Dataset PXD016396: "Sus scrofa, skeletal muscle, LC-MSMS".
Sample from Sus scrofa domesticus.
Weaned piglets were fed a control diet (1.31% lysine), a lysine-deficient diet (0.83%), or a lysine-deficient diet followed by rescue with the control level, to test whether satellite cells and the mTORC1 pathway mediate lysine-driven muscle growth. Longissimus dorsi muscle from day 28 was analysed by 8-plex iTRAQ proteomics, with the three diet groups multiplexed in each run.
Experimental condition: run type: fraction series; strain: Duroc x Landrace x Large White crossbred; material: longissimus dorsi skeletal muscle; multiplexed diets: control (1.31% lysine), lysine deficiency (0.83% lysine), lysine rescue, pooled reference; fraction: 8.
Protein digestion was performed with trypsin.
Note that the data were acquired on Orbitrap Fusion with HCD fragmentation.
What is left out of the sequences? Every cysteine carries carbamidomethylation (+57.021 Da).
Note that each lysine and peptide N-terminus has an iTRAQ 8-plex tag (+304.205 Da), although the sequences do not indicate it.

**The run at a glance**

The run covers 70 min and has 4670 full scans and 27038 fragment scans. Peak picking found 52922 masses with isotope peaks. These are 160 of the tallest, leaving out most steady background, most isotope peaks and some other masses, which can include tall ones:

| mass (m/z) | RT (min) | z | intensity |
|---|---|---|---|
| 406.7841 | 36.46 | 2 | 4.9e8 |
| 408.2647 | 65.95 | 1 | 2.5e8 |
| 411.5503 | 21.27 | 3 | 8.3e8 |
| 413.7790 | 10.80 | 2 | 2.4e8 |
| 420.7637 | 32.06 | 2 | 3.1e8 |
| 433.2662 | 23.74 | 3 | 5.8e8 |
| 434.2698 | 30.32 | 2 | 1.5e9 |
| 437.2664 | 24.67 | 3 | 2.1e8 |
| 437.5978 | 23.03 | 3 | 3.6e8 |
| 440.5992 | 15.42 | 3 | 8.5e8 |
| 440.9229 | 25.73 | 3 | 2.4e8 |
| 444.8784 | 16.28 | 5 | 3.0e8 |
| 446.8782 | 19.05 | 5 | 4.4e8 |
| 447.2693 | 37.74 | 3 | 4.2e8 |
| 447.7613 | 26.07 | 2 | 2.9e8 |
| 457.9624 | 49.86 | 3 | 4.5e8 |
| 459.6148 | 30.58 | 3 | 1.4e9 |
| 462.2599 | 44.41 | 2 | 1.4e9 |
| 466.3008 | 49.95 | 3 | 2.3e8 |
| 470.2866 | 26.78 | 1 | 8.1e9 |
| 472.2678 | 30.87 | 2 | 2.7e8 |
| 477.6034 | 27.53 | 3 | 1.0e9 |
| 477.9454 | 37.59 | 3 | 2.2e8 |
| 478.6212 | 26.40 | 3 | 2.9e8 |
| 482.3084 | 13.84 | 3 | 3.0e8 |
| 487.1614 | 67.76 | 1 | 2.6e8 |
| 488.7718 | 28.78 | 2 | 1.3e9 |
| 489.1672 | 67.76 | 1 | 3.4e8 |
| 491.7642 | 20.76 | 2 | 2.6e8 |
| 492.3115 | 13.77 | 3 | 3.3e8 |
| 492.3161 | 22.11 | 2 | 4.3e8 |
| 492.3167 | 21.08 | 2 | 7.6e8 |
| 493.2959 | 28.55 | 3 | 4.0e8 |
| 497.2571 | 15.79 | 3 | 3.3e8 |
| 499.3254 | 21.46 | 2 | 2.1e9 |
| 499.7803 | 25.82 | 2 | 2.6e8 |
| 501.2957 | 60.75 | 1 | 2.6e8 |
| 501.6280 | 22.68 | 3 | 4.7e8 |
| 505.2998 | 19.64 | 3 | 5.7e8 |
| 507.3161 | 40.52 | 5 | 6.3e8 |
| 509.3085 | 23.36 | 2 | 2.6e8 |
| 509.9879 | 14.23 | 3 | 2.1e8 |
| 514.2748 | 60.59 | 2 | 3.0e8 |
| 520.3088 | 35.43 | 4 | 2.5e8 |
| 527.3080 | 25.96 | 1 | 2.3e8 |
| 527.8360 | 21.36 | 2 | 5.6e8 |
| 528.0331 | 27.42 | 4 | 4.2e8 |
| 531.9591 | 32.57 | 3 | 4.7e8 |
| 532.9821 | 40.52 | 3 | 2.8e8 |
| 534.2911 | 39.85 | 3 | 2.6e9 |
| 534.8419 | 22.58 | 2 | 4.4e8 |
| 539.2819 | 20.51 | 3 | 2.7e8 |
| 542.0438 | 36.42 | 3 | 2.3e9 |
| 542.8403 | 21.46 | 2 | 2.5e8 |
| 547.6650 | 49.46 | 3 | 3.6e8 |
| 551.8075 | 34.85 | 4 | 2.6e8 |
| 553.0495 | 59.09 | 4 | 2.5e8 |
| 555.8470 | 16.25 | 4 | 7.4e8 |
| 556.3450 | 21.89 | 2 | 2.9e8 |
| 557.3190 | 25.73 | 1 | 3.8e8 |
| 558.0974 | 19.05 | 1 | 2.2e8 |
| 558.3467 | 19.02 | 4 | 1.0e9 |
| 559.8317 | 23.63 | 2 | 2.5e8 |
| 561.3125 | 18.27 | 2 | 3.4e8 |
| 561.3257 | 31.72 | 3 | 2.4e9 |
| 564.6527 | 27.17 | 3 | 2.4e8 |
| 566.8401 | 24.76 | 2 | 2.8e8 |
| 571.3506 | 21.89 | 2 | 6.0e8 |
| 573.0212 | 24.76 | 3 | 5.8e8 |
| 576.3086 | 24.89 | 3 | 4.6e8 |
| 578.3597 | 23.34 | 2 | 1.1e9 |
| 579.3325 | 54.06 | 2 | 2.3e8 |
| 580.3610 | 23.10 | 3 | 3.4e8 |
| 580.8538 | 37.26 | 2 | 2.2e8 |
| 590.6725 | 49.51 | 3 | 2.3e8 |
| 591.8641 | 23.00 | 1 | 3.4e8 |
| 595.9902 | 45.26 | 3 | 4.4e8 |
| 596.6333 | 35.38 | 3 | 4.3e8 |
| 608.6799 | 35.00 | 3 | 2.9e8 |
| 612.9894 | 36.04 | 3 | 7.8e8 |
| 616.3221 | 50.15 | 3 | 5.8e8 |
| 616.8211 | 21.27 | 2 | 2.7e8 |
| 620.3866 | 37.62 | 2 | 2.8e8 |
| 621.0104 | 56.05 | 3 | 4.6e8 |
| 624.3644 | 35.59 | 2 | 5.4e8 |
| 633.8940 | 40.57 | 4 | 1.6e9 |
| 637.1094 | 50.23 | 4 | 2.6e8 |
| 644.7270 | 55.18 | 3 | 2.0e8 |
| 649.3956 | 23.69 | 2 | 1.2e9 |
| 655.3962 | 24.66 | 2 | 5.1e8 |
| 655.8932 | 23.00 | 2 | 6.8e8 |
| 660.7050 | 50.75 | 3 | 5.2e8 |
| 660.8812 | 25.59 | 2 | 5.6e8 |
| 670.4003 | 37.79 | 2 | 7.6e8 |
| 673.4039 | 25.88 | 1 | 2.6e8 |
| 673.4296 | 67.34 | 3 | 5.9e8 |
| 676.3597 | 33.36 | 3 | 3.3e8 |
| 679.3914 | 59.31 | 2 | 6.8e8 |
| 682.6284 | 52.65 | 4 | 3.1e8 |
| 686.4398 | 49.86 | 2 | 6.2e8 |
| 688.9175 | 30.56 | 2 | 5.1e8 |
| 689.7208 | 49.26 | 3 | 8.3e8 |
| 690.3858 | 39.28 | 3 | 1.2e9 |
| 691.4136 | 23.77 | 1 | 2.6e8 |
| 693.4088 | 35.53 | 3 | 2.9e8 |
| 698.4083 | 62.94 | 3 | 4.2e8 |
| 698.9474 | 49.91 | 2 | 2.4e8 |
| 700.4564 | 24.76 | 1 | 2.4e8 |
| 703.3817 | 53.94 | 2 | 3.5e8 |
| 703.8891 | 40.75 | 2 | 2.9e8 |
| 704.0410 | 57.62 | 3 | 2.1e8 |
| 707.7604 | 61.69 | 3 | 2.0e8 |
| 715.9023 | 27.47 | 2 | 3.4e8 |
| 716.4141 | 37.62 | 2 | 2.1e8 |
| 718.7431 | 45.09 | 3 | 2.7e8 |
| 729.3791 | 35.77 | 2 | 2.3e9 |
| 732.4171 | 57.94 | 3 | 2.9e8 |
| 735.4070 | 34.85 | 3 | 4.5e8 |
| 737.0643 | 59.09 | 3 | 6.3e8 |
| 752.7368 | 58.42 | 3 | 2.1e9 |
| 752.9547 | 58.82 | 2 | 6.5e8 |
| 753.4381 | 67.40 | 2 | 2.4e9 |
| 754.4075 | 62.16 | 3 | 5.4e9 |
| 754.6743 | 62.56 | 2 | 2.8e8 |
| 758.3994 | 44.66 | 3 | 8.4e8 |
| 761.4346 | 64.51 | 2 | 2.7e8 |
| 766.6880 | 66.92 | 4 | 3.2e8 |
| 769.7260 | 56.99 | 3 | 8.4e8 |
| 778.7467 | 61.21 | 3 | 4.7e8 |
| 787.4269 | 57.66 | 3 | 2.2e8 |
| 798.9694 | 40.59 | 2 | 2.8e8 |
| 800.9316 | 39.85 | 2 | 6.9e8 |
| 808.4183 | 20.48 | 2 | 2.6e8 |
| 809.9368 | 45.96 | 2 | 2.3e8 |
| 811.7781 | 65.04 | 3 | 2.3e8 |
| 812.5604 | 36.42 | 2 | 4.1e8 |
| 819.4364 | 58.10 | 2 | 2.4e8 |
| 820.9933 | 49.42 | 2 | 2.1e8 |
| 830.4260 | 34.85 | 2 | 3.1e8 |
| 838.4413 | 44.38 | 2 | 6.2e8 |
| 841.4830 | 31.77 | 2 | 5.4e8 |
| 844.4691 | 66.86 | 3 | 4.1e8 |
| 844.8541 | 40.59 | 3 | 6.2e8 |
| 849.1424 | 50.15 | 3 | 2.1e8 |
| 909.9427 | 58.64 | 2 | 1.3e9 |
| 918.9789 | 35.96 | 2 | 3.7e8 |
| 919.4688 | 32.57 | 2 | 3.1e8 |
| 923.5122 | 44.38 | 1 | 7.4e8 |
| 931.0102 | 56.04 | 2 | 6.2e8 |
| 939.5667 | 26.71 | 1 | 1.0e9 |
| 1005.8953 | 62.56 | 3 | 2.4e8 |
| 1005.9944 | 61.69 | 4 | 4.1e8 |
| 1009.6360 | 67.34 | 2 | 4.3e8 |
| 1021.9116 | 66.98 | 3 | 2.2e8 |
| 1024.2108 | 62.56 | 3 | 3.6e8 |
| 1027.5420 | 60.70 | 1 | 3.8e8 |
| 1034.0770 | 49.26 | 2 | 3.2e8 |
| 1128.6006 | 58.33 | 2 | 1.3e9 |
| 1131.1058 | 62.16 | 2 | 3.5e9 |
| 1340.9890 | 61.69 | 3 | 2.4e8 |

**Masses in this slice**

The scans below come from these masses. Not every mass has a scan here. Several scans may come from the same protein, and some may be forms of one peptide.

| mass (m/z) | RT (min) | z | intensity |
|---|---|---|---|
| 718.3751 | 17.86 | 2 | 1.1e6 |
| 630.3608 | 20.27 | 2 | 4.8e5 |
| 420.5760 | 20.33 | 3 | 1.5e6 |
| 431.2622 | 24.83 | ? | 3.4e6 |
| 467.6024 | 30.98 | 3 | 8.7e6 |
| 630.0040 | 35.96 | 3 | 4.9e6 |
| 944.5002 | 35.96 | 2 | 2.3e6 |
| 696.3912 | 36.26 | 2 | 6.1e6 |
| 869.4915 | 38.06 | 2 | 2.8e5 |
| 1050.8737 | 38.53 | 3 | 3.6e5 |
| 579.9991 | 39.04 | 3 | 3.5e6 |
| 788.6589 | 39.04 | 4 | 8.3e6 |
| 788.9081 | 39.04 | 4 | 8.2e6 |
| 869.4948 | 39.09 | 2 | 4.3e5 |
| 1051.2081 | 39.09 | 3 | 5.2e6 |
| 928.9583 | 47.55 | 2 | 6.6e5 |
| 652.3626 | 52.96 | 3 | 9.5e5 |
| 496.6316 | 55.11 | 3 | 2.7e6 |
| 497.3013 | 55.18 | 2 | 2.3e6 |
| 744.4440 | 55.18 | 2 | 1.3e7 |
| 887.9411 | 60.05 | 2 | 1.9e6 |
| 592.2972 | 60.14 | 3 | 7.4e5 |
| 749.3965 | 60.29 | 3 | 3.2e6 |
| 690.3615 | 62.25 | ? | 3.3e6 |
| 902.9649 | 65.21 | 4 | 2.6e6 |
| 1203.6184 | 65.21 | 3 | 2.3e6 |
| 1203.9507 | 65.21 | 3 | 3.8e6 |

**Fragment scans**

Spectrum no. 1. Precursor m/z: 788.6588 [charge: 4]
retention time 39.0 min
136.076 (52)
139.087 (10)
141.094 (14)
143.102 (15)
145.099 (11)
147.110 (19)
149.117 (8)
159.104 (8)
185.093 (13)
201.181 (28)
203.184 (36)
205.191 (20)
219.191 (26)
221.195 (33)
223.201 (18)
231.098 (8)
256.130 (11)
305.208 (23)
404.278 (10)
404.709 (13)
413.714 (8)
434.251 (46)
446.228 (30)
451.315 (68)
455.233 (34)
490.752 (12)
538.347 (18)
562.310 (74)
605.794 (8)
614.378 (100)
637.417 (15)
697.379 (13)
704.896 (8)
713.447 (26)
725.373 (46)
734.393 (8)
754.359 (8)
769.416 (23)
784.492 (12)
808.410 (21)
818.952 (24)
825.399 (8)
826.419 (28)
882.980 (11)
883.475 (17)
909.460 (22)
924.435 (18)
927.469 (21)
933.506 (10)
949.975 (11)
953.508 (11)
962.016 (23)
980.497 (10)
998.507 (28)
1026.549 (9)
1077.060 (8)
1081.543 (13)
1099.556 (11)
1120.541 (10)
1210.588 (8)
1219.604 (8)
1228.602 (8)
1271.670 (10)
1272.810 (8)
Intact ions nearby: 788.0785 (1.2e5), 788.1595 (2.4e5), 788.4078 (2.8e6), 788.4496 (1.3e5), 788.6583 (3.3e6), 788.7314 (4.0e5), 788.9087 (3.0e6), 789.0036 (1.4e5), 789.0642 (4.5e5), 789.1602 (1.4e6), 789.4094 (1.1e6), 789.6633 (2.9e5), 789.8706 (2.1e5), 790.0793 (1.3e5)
Peak labels: y1 at 451.315 | y2 at 614.378 | y3 at 713.447 | y4 at 784.492 | y9++ at 704.896 | y10++ at 769.416 | y11++ at 818.952 | y12++ at 882.980 | y13++ at 933.506 | y14++ at 962.016 | y15++ at 1026.549 | y16++ at 1077.060 | b1 at 434.251 | b2 at 562.310 | b3 at 725.373 | b4 at 826.419 | b5 at 927.469 | b6 at 998.507 | b7 at 1099.556 | b8 at 1228.602 | b14++ at 949.975 | b19++ at 1219.604 | y14-NH3++ at 953.508 | b4-H2O at 808.410 | b5-H2O at 909.460 | b6-H2O at 980.497 | b7-H2O at 1081.543 | b8-H2O at 1210.588 | a3 at 697.379 | int. TE at 231.098 | immonium Y at 136.076 | y12++ M+1 at 883.475
Putative peptide: EQYTTATEGTQVERPENQAVYK picked at isotope +1 (high, 99%)
Protein: Gamma-sarcoglycan (SGCG, A0A8D0NH35)

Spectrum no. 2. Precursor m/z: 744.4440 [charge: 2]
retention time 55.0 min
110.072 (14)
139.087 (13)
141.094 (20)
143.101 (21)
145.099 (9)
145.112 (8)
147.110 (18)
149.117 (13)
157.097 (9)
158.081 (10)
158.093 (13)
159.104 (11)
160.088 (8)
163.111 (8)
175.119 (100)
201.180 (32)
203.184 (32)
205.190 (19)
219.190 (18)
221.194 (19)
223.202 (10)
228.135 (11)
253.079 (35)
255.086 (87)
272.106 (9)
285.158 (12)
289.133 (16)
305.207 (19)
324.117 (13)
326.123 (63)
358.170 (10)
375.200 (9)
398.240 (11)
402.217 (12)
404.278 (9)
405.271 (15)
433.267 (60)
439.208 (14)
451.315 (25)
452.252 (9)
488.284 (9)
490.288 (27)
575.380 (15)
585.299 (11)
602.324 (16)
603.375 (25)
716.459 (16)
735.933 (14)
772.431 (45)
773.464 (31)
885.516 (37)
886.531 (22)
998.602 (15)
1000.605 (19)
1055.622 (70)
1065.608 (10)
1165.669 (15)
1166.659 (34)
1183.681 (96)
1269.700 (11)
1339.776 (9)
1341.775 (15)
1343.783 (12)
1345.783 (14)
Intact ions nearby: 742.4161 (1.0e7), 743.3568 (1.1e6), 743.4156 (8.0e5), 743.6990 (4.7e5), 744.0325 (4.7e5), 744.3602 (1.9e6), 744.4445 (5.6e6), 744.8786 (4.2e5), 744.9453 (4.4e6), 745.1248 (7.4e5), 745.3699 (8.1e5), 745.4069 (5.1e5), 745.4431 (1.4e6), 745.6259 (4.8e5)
Peak labels: y1 at 175.119 | y3 at 375.200 | y4 at 488.284 | y5 at 602.324 | y7 at 772.431 | y8 at 885.516 | y9 at 998.602 | y10 at 1055.622 | b1 at 433.267 | b2 at 490.288 | b3 at 603.375 | b4 at 716.459 | b7 at 1000.605 | y1-NH3 at 158.093 | y3-NH3 at 358.170 | y5-NH3 at 585.299 | a1 at 405.271 | a3 at 575.380 | precursor-NH3++ at 735.933 | int. GIN at 285.158 | int. LGIN at 398.240
Putative peptide: QGLLGINIAER (high, 99%)
Protein: Long-chain specific acyl-CoA dehydrogenase, mitochondrial (ACADL, P79274)

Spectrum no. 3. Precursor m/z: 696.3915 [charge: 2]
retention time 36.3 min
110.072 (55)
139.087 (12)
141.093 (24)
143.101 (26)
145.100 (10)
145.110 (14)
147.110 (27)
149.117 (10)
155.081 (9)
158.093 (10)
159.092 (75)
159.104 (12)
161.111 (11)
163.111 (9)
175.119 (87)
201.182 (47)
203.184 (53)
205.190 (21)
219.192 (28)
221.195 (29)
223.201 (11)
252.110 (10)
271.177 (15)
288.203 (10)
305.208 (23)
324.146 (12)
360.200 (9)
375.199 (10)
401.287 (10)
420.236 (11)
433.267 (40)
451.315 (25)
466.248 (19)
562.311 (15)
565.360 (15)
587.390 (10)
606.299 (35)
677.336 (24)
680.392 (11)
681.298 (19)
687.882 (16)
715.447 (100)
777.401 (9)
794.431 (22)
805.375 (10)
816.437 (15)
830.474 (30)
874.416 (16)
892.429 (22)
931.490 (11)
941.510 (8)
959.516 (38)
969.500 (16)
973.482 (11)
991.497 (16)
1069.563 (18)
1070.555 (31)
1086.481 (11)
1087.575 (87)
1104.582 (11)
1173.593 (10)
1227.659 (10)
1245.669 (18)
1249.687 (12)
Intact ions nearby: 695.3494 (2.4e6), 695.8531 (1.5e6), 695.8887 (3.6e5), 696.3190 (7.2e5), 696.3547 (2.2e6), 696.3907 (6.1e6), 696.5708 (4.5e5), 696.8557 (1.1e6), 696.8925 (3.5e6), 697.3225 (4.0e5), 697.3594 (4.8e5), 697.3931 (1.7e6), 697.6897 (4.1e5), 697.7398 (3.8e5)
Peak labels: y1 at 175.119 | y2 at 288.203 | y3 at 401.287 | y5 at 587.390 | y7 at 715.447 | y8 at 830.474 | y9 at 959.516 | b1 at 433.267 | b2 at 562.311 | b3 at 677.336 | b6 at 892.429 | b7 at 991.497 | b8 at 1104.582 | y1-NH3 at 158.093 | y2-NH3 at 271.177 | y9-H2O at 941.510 | b6-H2O at 874.416 | b7-H2O at 973.482 | precursor-NH3++ at 687.882
Putative peptide: QEN(deam)GASVILR (high, 99%)
Protein: Elongation factor 1-delta (A0A8D0PIV5)

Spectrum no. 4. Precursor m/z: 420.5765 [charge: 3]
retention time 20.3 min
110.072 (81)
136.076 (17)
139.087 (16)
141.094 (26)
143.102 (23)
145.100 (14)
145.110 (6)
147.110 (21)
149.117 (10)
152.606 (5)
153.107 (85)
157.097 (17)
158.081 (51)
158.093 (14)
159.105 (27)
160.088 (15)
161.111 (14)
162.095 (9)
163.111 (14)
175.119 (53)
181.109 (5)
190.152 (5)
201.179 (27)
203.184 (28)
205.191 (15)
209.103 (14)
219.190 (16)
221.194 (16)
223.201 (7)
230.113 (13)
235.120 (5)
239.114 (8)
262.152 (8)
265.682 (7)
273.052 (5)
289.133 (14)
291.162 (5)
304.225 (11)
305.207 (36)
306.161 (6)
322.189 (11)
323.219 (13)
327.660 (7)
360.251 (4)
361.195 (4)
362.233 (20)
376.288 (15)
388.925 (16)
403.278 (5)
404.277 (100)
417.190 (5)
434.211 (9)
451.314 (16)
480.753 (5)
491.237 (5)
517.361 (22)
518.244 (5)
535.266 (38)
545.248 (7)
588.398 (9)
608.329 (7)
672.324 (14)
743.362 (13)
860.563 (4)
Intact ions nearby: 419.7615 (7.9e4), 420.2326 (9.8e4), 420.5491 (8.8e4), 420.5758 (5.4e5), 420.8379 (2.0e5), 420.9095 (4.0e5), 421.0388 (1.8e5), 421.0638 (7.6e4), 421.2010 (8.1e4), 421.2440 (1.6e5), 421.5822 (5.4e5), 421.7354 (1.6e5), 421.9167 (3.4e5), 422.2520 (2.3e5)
Peak labels: y1 at 175.119 | y2 at 306.161 | y3 at 434.211 | y4 at 535.266 | y5 at 672.324 | y6 at 743.362 | b1 at 404.277 | b2 at 517.361 | b3 at 588.398 | y1-NH3 at 158.093 | y2-NH3 at 289.133 | y3-NH3 at 417.190 | y3-NH3++ at 209.103 | y4-NH3 at 518.244 | y5-H2O++ at 327.660 | a1 at 376.288 | int. IAH at 322.189 | immonium H at 110.072
Putative peptide: VIAHTQMR (high, 99%)
Protein: Large ribosomal subunit protein uL3 (RPL3, Q29293)

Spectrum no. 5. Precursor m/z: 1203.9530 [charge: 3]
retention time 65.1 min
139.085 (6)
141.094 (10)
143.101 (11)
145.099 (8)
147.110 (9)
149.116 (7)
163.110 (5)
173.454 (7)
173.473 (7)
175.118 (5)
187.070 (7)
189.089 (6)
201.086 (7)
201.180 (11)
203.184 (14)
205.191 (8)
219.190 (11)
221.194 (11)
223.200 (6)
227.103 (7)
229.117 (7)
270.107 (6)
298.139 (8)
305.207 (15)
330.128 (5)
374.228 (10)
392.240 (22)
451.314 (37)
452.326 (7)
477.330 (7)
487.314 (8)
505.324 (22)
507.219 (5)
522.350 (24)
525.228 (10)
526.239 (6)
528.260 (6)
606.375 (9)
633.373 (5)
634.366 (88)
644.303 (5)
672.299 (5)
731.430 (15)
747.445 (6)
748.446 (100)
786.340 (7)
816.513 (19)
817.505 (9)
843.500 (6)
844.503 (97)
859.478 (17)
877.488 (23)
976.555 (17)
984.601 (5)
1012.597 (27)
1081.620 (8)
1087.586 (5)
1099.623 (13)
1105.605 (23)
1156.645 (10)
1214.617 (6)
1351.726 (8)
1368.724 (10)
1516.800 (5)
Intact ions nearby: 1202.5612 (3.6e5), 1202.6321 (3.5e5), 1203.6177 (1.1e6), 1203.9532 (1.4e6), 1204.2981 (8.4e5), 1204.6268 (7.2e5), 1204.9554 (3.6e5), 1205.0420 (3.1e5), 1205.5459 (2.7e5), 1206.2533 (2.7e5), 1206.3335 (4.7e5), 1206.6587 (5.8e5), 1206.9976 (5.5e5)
Peak labels: y1 at 451.314 | y2 at 522.350 | y4 at 748.446 | y5 at 877.488 | y6 at 976.555 | y7 at 1105.605 | y9 at 1351.726 | b1 at 392.240 | b2 at 505.324 | b3 at 634.366 | b4 at 731.430 | b5 at 844.503 | b7 at 1012.597 | b8 at 1099.623 | b9 at 1156.645 | b11 at 1368.724 | y5-H2O at 859.478 | y7-H2O at 1087.586 | b2-H2O at 487.314 | b8-H2O at 1081.620 | a2 at 477.330 | a3 at 606.375 | a5 at 816.513 | a7 at 984.601 | int. GE at 187.070 | int. EA at 201.086 | int. EP at 227.103 | int. VE at 229.117 | int. GPD at 270.107 | int. PEA at 298.139 | int. EEA at 330.128 | int. PASGPD at 525.228
Putative peptide: SLEPLPASGPDFGGLGEEAEFVEVEPEAK picked at isotope +1 (high, 99%)
Protein: Sorting and assembly machinery component 50 homolog (SAMM50, A0A8D0RR00)

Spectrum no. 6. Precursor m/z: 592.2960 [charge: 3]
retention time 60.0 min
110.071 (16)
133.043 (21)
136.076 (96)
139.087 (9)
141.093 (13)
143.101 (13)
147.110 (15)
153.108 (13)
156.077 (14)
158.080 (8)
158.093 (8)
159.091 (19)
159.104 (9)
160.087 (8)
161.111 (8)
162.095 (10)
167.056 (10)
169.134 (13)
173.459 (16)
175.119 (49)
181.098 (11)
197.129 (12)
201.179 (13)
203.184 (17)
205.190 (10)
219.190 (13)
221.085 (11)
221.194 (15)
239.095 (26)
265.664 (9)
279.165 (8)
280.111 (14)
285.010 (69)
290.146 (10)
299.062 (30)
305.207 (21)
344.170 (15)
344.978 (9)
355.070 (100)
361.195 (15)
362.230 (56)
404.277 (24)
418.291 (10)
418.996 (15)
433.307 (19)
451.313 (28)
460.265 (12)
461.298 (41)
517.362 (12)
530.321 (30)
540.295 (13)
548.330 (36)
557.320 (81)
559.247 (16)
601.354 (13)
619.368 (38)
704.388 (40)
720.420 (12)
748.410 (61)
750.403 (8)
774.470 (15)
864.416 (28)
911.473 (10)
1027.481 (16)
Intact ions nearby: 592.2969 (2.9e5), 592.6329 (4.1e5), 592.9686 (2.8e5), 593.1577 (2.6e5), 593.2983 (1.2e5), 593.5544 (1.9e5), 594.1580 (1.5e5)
Peak labels: y1 at 175.119 | y2 at 361.195 | y3 at 460.265 | y4 at 557.320 | y4++ at 279.165 | y5 at 704.388 | y6 at 864.416 | y7 at 1027.481 | b1 at 362.230 | b2 at 461.298 | b3 at 548.330 | b4 at 619.368 | b5 at 748.410 | b6 at 911.473 | y1-NH3 at 158.093 | y2-NH3 at 344.170 | y4-NH3 at 540.295 | b3-H2O at 530.321 | b4-H2O at 601.354 | a2 at 433.307 | a5 at 720.420 | int. PV-CO at 169.134 | int. PV at 197.129 | immonium C(cam) at 133.043 | immonium Y at 136.076 | immonium W at 159.091
Putative peptide: GVSAEYCFPVWR (high, 99%)
Protein: Sorting and assembly machinery component 50 homolog (SAMM50, A0A8D0RR00)

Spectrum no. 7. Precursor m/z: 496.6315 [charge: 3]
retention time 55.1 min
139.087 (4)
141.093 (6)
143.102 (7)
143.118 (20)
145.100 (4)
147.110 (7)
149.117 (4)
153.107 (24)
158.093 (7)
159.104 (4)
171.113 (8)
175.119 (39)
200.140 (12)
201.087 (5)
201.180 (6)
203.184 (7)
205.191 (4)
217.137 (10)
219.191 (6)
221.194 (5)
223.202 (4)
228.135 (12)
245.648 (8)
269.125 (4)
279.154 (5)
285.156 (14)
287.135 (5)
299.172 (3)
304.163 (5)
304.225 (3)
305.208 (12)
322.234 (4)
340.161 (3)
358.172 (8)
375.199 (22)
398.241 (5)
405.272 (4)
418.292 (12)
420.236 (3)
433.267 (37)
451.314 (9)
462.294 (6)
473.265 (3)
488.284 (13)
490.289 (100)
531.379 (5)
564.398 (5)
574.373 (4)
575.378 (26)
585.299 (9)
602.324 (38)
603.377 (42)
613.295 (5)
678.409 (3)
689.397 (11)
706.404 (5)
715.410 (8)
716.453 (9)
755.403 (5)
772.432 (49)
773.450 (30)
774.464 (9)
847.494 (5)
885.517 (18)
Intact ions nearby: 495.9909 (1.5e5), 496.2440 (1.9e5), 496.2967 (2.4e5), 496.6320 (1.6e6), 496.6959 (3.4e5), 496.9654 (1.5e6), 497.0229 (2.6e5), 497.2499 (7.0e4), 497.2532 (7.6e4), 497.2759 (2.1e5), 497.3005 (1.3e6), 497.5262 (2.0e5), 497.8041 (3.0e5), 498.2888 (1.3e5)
The same neutral mass as scan 2, in a different charge state and at about the same time. Shared peaks include that scan's b2, b3, y1, y3, y4, y5, y7 and y8.
Peak labels: y1 at 175.119 | y2 at 304.163 | y3 at 375.199 | y4 at 488.284 | y5 at 602.324 | y6 at 715.410 | y7 at 772.432 | y8 at 885.517 | b1 at 433.267 | b2 at 490.289 | b3 at 603.377 | y1-NH3 at 158.093 | y2-NH3 at 287.135 | y3-NH3 at 358.172 | y5-NH3 at 585.299 | y7-NH3 at 755.403 | b2-NH3 at 473.265 | a2 at 462.294 | a3 at 575.378 | int. GL-CO at 143.118 | int. GL at 171.113 | int. IN-CO at 200.140 | int. AE at 201.087 | int. IN at 228.135 | int. GIN at 285.156 | int. NIA at 299.172 | int. LGIN at 398.241
Putative peptide: QGLLGINIAER (high, 99%)
Protein: Long-chain specific acyl-CoA dehydrogenase, mitochondrial (ACADL, P79274)

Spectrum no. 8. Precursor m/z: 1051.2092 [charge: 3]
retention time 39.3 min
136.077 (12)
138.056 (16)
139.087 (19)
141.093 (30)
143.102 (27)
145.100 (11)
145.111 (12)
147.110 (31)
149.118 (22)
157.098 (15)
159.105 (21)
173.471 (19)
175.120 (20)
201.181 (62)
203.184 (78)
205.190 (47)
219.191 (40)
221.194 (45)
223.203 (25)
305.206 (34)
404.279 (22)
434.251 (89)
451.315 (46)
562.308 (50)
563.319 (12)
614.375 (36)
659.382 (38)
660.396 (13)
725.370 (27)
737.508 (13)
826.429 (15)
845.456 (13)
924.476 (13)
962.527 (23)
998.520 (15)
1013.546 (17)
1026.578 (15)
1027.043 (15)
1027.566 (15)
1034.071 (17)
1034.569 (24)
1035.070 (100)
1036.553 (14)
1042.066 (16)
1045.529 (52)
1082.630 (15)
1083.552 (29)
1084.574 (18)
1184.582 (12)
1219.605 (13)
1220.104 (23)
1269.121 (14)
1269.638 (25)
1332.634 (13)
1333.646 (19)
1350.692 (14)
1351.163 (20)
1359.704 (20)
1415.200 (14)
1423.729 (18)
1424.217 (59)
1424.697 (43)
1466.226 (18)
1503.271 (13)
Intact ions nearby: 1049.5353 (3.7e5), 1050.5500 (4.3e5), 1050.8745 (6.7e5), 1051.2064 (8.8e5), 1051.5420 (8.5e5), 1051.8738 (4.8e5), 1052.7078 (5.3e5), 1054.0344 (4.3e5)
Peak labels: y1 at 451.315 | y2 at 614.375 | y6 at 1026.578 | b1 at 434.251 | b2 at 562.308 | b3 at 725.370 | b4 at 826.429 | b20++ at 1269.121 | y13-H2O++ at 924.476 | immonium Y at 136.077
Putative peptide: EQYTTATEGTQVERPENQAVYK picked at isotope +1 (fairly high, 85%)
Protein: Gamma-sarcoglycan (SGCG, A0A8D0NH35)

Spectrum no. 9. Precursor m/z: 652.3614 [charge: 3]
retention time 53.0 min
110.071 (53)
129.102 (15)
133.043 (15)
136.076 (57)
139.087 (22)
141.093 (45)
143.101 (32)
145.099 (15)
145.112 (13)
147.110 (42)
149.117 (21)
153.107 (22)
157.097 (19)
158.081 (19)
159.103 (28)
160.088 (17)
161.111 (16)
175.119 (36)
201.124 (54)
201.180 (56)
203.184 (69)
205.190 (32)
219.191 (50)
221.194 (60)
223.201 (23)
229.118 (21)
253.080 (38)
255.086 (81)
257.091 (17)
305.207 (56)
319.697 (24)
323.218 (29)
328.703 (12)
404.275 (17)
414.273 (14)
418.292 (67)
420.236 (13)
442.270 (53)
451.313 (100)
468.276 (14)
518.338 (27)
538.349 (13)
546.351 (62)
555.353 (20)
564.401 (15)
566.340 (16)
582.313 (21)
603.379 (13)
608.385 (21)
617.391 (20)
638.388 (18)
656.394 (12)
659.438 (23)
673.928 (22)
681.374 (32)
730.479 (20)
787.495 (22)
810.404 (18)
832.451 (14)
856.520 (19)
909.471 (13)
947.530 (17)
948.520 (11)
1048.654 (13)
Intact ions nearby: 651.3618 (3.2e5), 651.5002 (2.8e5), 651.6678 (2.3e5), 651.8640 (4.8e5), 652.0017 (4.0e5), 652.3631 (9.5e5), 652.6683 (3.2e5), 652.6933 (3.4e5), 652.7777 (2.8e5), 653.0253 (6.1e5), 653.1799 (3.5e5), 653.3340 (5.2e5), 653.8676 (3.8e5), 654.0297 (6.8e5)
Peak labels: y1 at 451.313 | y2 at 566.340 | y3 at 681.374 | y4 at 810.404 | y5 at 909.471 | b1 at 418.292 | b2 at 546.351 | b3 at 659.438 | b4 at 787.495 | b5 at 947.530 | immonium C(cam) at 133.043 | intact tag at 305.207
Putative peptide: LQIQCVVEDDK (high, 99%)
Protein: Elongation factor 1-delta (A0A8D0PIV5)

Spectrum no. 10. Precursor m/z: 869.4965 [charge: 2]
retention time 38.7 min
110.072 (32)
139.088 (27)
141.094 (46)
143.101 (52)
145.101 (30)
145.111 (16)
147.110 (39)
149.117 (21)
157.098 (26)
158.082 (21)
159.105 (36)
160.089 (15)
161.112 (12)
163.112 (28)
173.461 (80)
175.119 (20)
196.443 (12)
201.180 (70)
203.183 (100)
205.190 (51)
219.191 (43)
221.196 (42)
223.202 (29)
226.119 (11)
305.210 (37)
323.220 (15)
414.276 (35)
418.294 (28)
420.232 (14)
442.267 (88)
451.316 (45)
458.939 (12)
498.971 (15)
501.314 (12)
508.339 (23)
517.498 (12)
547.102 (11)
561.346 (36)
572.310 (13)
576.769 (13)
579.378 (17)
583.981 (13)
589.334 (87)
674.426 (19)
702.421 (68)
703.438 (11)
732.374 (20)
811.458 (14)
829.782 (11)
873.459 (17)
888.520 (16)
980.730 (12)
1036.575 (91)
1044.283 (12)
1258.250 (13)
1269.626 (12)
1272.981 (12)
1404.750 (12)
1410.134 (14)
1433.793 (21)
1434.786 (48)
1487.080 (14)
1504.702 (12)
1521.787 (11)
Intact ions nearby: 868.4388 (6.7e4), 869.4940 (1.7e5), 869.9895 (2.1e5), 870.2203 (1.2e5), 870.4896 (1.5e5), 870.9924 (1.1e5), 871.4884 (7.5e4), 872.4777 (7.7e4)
Peak labels: y1 at 451.316 | y2 at 508.339 | y3 at 579.378 | y5 at 811.458 | y7 at 1036.575 | b1 at 442.267 | b2 at 589.334 | b3 at 702.421 | a1 at 414.276 | a2 at 561.346 | a3 at 674.426 | immonium H at 110.072 | intact tag at 305.210
Putative peptide: HFIPQMTAGK (high, 99%)
Protein: Long-chain specific acyl-CoA dehydrogenase, mitochondrial (ACADL, P79274)

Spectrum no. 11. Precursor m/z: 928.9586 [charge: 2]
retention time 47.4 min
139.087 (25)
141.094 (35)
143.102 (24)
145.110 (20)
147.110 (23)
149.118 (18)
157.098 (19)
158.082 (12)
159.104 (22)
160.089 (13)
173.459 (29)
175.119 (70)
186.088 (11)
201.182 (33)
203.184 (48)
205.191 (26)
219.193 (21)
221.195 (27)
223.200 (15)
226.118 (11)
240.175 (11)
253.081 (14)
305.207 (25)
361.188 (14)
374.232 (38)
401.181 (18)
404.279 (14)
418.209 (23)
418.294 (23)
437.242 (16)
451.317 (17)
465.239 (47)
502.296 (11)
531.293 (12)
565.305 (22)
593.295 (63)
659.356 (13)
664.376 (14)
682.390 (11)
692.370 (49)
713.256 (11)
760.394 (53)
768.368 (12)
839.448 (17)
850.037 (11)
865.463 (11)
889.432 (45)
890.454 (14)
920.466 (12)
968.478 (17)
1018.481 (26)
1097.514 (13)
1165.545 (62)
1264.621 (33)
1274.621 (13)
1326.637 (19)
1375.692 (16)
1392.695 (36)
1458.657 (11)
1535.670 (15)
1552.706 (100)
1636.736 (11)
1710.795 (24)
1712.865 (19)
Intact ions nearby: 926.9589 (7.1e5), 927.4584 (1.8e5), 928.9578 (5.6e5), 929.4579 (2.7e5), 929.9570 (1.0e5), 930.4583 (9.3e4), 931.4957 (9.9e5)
Peak labels: y1 at 175.119 | y3 at 361.188 | y4 at 418.209 | y5 at 531.293 | y6 at 659.356 | y7 at 760.394 | y8 at 889.432 | y9 at 1018.481 | y10 at 1165.545 | y11 at 1264.621 | y12 at 1392.695 | b1 at 465.239 | b2 at 593.295 | b3 at 692.370 | b4 at 839.448 | b5 at 968.478 | b6 at 1097.514 | b8 at 1326.637 | y4-NH3 at 401.181 | a1 at 437.242 | a2 at 565.305 | a3 at 664.376
Putative peptide: CQVFEETQIGGER (high, 99%)
Protein: T-complex protein 1 subunit eta (CCT7, A0A8D1JBV0)

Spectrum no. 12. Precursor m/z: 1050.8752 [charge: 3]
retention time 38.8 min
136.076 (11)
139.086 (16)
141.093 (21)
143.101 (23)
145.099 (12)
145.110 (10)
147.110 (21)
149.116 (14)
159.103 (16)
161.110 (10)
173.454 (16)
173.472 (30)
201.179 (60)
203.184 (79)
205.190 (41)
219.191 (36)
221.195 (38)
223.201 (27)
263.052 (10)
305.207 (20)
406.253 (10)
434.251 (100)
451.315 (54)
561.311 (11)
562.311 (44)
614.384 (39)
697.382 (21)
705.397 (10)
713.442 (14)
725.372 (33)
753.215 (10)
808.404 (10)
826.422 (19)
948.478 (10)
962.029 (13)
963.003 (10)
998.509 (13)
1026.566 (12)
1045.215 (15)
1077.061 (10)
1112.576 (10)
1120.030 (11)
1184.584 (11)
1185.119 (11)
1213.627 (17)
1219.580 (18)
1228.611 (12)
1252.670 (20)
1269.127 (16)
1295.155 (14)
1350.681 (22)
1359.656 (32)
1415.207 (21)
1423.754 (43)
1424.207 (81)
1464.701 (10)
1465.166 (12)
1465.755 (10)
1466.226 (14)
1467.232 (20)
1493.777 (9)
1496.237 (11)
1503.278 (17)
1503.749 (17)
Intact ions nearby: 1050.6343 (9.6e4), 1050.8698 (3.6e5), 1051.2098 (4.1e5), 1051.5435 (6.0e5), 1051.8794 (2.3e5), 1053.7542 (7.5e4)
Peak labels: y1 at 451.315 | y2 at 614.384 | y3 at 713.442 | y8 at 1252.670 | y14++ at 962.029 | y16++ at 1077.061 | y17++ at 1112.576 | y19++ at 1213.627 | y20++ at 1295.155 | b1 at 434.251 | b2 at 562.311 | b3 at 725.372 | b4 at 826.422 | b6 at 998.509 | b8 at 1228.611 | b17++ at 1120.030 | b19++ at 1219.580 | b20++ at 1269.127 | b21++ at 1350.681 | b4-H2O at 808.404 | a1 at 406.253 | a3 at 697.382 | precursor-NH3+++ at 1045.215 | immonium Y at 136.076
Putative peptide: EQYTTATEGTQVERPENQAVYK (high, 99%)
Protein: Gamma-sarcoglycan (SGCG, A0A8D0NH35)

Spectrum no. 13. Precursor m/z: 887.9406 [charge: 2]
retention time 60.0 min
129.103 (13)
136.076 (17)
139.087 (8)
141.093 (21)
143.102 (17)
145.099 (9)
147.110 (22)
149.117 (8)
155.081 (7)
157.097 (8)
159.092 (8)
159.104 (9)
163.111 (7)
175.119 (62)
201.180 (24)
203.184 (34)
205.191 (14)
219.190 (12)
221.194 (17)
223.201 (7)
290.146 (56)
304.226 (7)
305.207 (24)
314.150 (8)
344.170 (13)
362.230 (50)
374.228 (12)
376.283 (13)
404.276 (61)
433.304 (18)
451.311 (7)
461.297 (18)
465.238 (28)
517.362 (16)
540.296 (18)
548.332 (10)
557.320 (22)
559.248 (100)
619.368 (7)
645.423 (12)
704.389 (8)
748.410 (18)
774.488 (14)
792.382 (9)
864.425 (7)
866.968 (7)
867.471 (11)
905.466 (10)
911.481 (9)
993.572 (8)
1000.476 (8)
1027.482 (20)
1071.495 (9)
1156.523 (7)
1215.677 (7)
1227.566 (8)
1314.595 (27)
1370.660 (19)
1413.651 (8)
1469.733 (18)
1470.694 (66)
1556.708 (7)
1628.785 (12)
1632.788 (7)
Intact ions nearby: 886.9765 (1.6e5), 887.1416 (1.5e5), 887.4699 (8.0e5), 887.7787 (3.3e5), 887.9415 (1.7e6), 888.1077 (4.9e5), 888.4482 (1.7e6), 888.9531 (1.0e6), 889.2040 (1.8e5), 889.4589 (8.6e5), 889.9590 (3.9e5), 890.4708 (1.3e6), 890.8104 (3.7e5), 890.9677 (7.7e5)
The same neutral mass as scan 6, in a different charge state and at about the same time. Recurring here: scan 6's b4, b5, b6, y1, y4, y5, y6 and y7.
Peak labels: y1 at 175.119 | y4 at 557.320 | y5 at 704.389 | y6 at 864.425 | y7 at 1027.482 | y8 at 1156.523 | y9 at 1227.566 | y10 at 1314.595 | y11 at 1413.651 | b1 at 362.230 | b2 at 461.297 | b3 at 548.332 | b4 at 619.368 | b5 at 748.410 | b6 at 911.481 | b7 at 1071.495 | y2-NH3 at 344.170 | y4-NH3 at 540.296 | a2 at 433.304 | immonium Y at 136.076 | immonium W at 159.092
Putative peptide: GVSAEYCFPVWR (high, 99%)
Protein: Sorting and assembly machinery component 50 homolog (SAMM50, A0A8D0RR00)

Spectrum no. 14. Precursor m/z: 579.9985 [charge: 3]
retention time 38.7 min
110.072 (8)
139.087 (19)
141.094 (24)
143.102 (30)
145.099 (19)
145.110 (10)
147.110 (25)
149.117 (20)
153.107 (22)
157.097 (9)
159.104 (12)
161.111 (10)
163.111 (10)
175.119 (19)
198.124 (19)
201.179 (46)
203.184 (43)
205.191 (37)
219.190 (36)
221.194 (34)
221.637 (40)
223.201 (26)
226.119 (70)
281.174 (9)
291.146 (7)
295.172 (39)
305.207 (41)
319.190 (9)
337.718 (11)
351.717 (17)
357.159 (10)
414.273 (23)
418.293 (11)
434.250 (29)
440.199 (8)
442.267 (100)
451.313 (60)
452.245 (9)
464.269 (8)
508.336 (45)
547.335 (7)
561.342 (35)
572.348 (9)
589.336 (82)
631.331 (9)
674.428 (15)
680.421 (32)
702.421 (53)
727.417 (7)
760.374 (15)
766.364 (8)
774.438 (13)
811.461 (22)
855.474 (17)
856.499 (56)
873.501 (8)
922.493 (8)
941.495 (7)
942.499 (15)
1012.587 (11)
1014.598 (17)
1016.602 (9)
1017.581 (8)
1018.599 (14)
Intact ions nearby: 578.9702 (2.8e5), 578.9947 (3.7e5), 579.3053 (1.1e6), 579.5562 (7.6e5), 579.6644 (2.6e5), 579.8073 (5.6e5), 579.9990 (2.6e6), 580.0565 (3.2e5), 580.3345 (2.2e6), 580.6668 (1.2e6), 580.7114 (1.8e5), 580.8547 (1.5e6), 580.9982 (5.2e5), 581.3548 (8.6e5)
Same neutral mass as scan 10, at another charge and at about the same time. Shared peaks include that scan's b1, b2, b3, y1, y2 and y5.
Peak labels: y1 at 451.313 | y2 at 508.336 | y4 at 680.421 | y5 at 811.461 | b1 at 442.267 | b1++ at 221.637 | b2 at 589.336 | b2++ at 295.172 | b3 at 702.421 | b3++ at 351.717 | b5++ at 464.269 | y6-NH3 at 922.493 | a1 at 414.273 | a2 at 561.342 | a3 at 674.428 | int. PQM at 357.159 | immonium H at 110.072
Putative peptide: HFIPQMTAGK (high, 99%)
Protein: Long-chain specific acyl-CoA dehydrogenase, mitochondrial (ACADL, P79274)

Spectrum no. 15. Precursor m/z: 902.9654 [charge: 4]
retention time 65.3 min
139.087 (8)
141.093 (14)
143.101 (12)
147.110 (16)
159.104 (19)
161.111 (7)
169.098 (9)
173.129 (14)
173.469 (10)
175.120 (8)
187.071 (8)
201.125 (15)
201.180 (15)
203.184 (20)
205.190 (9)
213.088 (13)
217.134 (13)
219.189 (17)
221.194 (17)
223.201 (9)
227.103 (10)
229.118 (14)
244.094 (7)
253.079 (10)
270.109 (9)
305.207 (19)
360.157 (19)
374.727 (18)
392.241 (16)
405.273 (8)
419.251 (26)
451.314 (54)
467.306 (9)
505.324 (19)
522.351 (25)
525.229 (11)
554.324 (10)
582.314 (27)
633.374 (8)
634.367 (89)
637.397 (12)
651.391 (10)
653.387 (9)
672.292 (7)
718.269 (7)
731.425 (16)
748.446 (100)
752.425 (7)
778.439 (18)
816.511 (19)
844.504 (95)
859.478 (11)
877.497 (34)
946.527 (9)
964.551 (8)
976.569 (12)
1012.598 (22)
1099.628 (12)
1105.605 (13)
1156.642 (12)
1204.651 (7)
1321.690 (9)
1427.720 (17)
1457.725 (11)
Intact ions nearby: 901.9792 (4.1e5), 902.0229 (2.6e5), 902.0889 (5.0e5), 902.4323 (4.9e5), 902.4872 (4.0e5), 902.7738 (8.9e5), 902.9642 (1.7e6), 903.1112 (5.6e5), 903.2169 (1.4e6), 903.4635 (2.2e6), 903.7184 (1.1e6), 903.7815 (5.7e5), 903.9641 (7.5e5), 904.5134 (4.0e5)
Peak labels: y1 at 451.314 | y2 at 522.351 | y3 at 651.391 | y4 at 748.446 | y4++ at 374.727 | y5 at 877.497 | y6 at 976.569 | y7 at 1105.605 | y8 at 1204.651 | b1 at 392.241 | b2 at 505.324 | b3 at 634.367 | b4 at 731.425 | b5 at 844.504 | b7 at 1012.598 | b8 at 1099.628 | b9 at 1156.642 | y3-H2O at 633.374 | y5-H2O at 859.478 | a5 at 816.511 | int. PA at 169.098 | int. GE at 187.071 | int. PD at 213.088 | int. EP at 227.103 | int. VE at 229.118 | int. GPD at 270.109 | int. PASGPD at 525.229
Putative peptide: SLEPLPASGPDFGGLGEEAEFVEVEPEAK (high, 99%)
Protein: Sorting and assembly machinery component 50 homolog (SAMM50, A0A8D0RR00)

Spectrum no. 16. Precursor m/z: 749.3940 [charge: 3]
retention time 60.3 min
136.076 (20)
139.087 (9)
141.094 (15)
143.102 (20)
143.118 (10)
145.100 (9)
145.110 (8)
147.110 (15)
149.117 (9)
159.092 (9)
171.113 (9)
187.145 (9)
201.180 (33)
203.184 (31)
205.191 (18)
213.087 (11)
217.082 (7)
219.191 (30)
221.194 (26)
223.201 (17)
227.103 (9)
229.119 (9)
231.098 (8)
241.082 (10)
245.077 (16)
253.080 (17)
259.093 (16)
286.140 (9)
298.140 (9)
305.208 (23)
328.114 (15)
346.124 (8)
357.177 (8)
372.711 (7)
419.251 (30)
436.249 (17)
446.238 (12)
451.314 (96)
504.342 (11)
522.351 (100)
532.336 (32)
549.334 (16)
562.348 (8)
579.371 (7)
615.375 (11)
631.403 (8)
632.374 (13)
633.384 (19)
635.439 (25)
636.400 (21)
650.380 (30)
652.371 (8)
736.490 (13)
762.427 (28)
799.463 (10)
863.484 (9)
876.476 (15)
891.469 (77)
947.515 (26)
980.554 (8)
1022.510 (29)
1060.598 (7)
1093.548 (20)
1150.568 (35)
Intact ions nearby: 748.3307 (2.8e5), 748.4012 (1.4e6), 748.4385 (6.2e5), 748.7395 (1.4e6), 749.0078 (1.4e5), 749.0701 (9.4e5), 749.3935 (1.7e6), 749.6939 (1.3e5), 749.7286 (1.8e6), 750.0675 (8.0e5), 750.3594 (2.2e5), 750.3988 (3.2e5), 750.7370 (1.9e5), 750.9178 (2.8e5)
Peak labels: y1 at 451.314 | y2 at 579.371 | y3 at 636.400 | y4 at 799.463 | b1 at 436.249 | b2 at 549.334 | b3 at 650.380 | b5 at 876.476 | b6 at 947.515 | b7 at 1060.598 | y2-NH3 at 562.348 | b3-H2O at 632.374 | int. PEA at 298.140 | immonium Y at 136.076
Putative peptide: MLTPEALEEEYGQK (high, 99%)
Protein: 5'-nucleotidase domain-containing protein 1 (A0A8D1HMK6)
Likely co-fragmented peptide: NLTEEMAGLDETIAK, 3+, precursor 748.40. Ions: y2 at 522.351 | b2 at 532.336 | b3 at 633.384 | y3 at 635.439 | b4 at 762.427 | b5 at 891.469 | y6 at 980.554 | b6 at 1022.510 | b7 at 1093.548 | b8 at 1150.568

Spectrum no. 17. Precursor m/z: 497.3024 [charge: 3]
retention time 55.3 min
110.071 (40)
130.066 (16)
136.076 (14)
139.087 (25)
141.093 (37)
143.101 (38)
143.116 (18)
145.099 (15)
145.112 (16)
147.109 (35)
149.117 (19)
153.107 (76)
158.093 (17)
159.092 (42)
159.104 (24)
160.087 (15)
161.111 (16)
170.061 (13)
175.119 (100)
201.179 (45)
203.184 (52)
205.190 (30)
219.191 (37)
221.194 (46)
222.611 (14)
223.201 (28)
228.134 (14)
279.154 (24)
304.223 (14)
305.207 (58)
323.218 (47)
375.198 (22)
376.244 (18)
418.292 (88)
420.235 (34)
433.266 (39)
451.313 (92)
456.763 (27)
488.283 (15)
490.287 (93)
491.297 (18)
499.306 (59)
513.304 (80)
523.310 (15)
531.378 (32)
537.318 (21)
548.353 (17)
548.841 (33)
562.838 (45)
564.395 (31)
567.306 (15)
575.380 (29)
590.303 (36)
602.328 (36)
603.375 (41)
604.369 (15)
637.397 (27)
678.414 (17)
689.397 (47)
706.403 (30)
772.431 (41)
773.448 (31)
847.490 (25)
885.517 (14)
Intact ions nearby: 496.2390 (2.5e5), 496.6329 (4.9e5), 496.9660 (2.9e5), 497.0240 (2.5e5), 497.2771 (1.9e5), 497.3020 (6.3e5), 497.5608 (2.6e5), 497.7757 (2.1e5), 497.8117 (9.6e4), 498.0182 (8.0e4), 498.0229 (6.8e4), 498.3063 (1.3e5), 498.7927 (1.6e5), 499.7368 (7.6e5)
Peak labels: y1 at 175.119 | y3 at 375.198 | y4 at 488.283 | y5 at 602.328 | y7 at 772.431 | y8 at 885.517 | b1 at 433.266 | b2 at 490.287 | b3 at 603.375 | y1-NH3 at 158.093 | y9-NH3++ at 491.297 | a3 at 575.380
Putative peptide: QGLLGINIAER picked at isotope +2 (high, 99%)
Protein: Long-chain specific acyl-CoA dehydrogenase, mitochondrial (ACADL, P79274)

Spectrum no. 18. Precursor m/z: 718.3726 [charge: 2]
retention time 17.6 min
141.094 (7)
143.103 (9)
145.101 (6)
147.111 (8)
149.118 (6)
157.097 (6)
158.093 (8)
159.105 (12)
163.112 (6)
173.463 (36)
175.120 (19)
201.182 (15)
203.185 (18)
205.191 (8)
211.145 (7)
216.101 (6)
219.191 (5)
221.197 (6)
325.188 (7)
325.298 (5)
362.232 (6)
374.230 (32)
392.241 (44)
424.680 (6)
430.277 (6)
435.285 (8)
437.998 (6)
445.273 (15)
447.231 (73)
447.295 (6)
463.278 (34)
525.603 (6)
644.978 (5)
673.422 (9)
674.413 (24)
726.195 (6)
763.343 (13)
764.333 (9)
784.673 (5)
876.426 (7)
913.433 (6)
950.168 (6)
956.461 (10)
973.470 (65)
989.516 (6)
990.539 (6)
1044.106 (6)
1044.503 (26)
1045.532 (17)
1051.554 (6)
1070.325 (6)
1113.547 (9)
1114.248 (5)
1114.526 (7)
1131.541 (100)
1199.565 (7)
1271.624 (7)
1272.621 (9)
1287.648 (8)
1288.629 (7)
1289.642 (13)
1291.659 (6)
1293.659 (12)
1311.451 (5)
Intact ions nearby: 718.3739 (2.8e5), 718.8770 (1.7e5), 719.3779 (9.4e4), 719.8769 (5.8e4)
Peak labels: y1 at 175.120 | y4 at 447.231 | y7 at 763.343 | y8 at 876.426 | y9 at 973.470 | y10 at 1044.503 | b1 at 392.241 | b2 at 463.278 | b4 at 673.422 | b7 at 989.516 | y1-NH3 at 158.093 | y9-NH3 at 956.461 | b2-H2O at 445.273 | a2 at 435.285 | int. PIN at 325.188
Putative peptide: SAPINSDSQGR (fairly high, 85%)
Protein: 1-phosphatidylinositol-5-phosphate 4-kinase (PIP4K2B, A0A4X1UKT9)

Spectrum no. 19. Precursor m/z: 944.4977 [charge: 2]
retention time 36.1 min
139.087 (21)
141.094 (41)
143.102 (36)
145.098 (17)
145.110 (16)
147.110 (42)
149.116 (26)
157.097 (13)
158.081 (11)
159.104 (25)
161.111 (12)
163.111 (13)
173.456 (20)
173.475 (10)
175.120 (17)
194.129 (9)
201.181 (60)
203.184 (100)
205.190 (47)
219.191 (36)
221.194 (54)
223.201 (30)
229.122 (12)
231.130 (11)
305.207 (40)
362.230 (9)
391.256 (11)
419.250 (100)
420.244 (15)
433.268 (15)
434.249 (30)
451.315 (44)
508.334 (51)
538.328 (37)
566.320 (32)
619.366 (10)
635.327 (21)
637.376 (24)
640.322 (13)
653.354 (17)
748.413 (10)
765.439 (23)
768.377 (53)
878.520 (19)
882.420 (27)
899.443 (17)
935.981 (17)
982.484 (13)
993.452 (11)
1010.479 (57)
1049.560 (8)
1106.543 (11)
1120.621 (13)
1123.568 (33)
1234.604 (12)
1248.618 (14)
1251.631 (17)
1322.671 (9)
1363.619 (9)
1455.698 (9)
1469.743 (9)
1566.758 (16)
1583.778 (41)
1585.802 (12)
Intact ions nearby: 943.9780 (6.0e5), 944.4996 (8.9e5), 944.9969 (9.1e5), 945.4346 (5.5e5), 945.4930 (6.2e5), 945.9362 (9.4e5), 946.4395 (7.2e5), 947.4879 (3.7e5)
Peak labels: y1 at 451.315 | y2 at 508.334 | y3 at 637.376 | y4 at 765.439 | y5 at 878.520 | y7 at 1120.621 | y9 at 1322.671 | y10 at 1469.743 | b1 at 419.250 | b2 at 566.320 | b3 at 653.354 | b4 at 768.377 | b5 at 882.420 | b6 at 1010.479 | b7 at 1123.568 | b8 at 1251.631 | y3-H2O at 619.366 | y4-NH3 at 748.413 | b6-NH3 at 993.452 | b7-NH3 at 1106.543 | b8-NH3 at 1234.604 | b9-NH3 at 1363.619 | a1 at 391.256 | a2 at 538.328 | a6 at 982.484 | precursor-NH3++ at 935.981
Putative peptide: NFSDNQLQEGK (high, 99%)
Protein: Transgelin (TAGLN2, A0A4X1VW58)

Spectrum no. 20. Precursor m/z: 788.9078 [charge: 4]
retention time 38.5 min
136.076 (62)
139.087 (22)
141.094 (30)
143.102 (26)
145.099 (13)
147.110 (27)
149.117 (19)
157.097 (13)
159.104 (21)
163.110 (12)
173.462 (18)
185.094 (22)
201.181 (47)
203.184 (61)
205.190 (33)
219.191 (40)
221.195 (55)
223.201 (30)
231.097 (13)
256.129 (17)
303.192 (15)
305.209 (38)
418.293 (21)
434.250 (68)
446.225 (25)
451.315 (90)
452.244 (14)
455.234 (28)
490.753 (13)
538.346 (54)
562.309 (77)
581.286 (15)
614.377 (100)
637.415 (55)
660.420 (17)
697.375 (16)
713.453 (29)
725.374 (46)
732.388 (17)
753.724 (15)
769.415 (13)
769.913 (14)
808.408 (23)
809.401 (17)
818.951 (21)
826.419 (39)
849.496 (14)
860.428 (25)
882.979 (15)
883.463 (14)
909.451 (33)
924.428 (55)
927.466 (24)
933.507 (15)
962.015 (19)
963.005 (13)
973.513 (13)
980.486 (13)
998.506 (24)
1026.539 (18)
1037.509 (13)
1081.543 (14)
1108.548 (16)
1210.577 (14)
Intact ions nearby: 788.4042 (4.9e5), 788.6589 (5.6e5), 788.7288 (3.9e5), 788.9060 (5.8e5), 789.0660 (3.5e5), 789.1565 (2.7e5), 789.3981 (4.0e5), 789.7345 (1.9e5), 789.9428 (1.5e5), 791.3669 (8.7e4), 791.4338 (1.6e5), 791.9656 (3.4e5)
Peak labels: y1 at 451.315 | y2 at 614.377 | y3 at 713.453 | y10++ at 769.415 | y11++ at 818.951 | y12++ at 882.979 | y13++ at 933.507 | y14++ at 962.015 | y15++ at 1026.539 | b1 at 434.250 | b2 at 562.309 | b3 at 725.374 | b4 at 826.419 | b5 at 927.466 | b6 at 998.506 | b4-H2O at 808.408 | b4-NH3 at 809.401 | b5-H2O at 909.451 | b6-H2O at 980.486 | b7-H2O at 1081.543 | b8-H2O at 1210.577 | a3 at 697.375 | int. TE at 231.097 | immonium Y at 136.076 | y10++ M+1 at 769.913
Putative peptide: EQYTTATEGTQVERPENQAVYK picked at isotope +2 (high, 99%)
Protein: Gamma-sarcoglycan (SGCG, A0A8D0NH35)

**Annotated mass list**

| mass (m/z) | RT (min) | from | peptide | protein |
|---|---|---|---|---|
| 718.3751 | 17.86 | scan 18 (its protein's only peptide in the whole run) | SAPINSDSQGR | PIP4K2B (rests on one peptide) |
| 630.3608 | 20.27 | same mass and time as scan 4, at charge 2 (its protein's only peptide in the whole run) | VIAHTQMR | RPL3 (rests on one peptide) |
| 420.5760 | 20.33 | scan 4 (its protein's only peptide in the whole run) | VIAHTQMR | RPL3 (rests on one peptide) |
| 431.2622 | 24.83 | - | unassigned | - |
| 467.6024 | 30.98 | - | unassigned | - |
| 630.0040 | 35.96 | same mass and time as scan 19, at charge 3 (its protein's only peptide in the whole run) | NFSDNQLQEGK | TAGLN2 (rests on one peptide) |
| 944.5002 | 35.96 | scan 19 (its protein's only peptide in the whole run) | NFSDNQLQEGK | TAGLN2 (rests on one peptide) |
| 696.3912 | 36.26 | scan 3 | QEN(deam)GASVILR | Elongation factor 1-delta (A0A8D0PIV5) |
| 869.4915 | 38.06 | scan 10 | HFIPQMTAGK | ACADL |
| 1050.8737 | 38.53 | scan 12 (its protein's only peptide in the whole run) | EQYTTATEGTQVERPENQAVYK | SGCG (rests on one peptide) |
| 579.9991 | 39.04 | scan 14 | HFIPQMTAGK | ACADL |
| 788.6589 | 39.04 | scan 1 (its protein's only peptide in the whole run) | EQYTTATEGTQVERPENQAVYK picked at isotope +1 | SGCG (rests on one peptide) |
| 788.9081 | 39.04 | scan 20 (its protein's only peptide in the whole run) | EQYTTATEGTQVERPENQAVYK picked at isotope +2 | SGCG (rests on one peptide) |
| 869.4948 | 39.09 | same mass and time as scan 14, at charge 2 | HFIPQMTAGK | ACADL |
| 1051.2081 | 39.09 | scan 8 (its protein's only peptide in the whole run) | EQYTTATEGTQVERPENQAVYK picked at isotope +1 | SGCG (rests on one peptide) |
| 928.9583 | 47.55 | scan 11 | CQVFEETQIGGER | CCT7 |
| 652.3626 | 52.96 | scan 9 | LQIQCVVEDDK | Elongation factor 1-delta (A0A8D0PIV5) |
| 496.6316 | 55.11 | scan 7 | QGLLGINIAER | ACADL |
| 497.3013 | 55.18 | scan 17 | QGLLGINIAER picked at isotope +2 | ACADL |
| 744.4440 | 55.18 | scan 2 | QGLLGINIAER | ACADL |
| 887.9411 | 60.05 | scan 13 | GVSAEYCFPVWR | SAMM50 |
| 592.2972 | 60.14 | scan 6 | GVSAEYCFPVWR | SAMM50 |
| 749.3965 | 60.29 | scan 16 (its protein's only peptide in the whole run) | MLTPEALEEEYGQK | 5'-nucleotidase domain-containing protein 1 (A0A8D1HMK6) (rests on one peptide) |
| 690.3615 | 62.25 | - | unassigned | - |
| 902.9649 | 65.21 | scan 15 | SLEPLPASGPDFGGLGEEAEFVEVEPEAK | SAMM50 |
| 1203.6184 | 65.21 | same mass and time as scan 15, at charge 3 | SLEPLPASGPDFGGLGEEAEFVEVEPEAK | SAMM50 |
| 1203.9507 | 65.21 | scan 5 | SLEPLPASGPDFGGLGEEAEFVEVEPEAK picked at isotope +1 | SAMM50 |

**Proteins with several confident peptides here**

- Scans 2, 7, 10, 14 and 17: 2 peptides of Long-chain specific acyl-CoA dehydrogenase, mitochondrial (ACADL, P79274). These scans cover residues 96-106 and 156-165 of its 430 residues.
- Scans 3 and 9: 2 peptides of Elongation factor 1-delta (A0A8D0PIV5). These scans cover residues 296-305 and 499-509 of its 537 residues.
- Scans 5, 6, 13 and 15: 2 peptides of Sorting and assembly machinery component 50 homolog (SAMM50, A0A8D0RR00). These scans cover residues 87-115 and 289-300 of its 616 residues.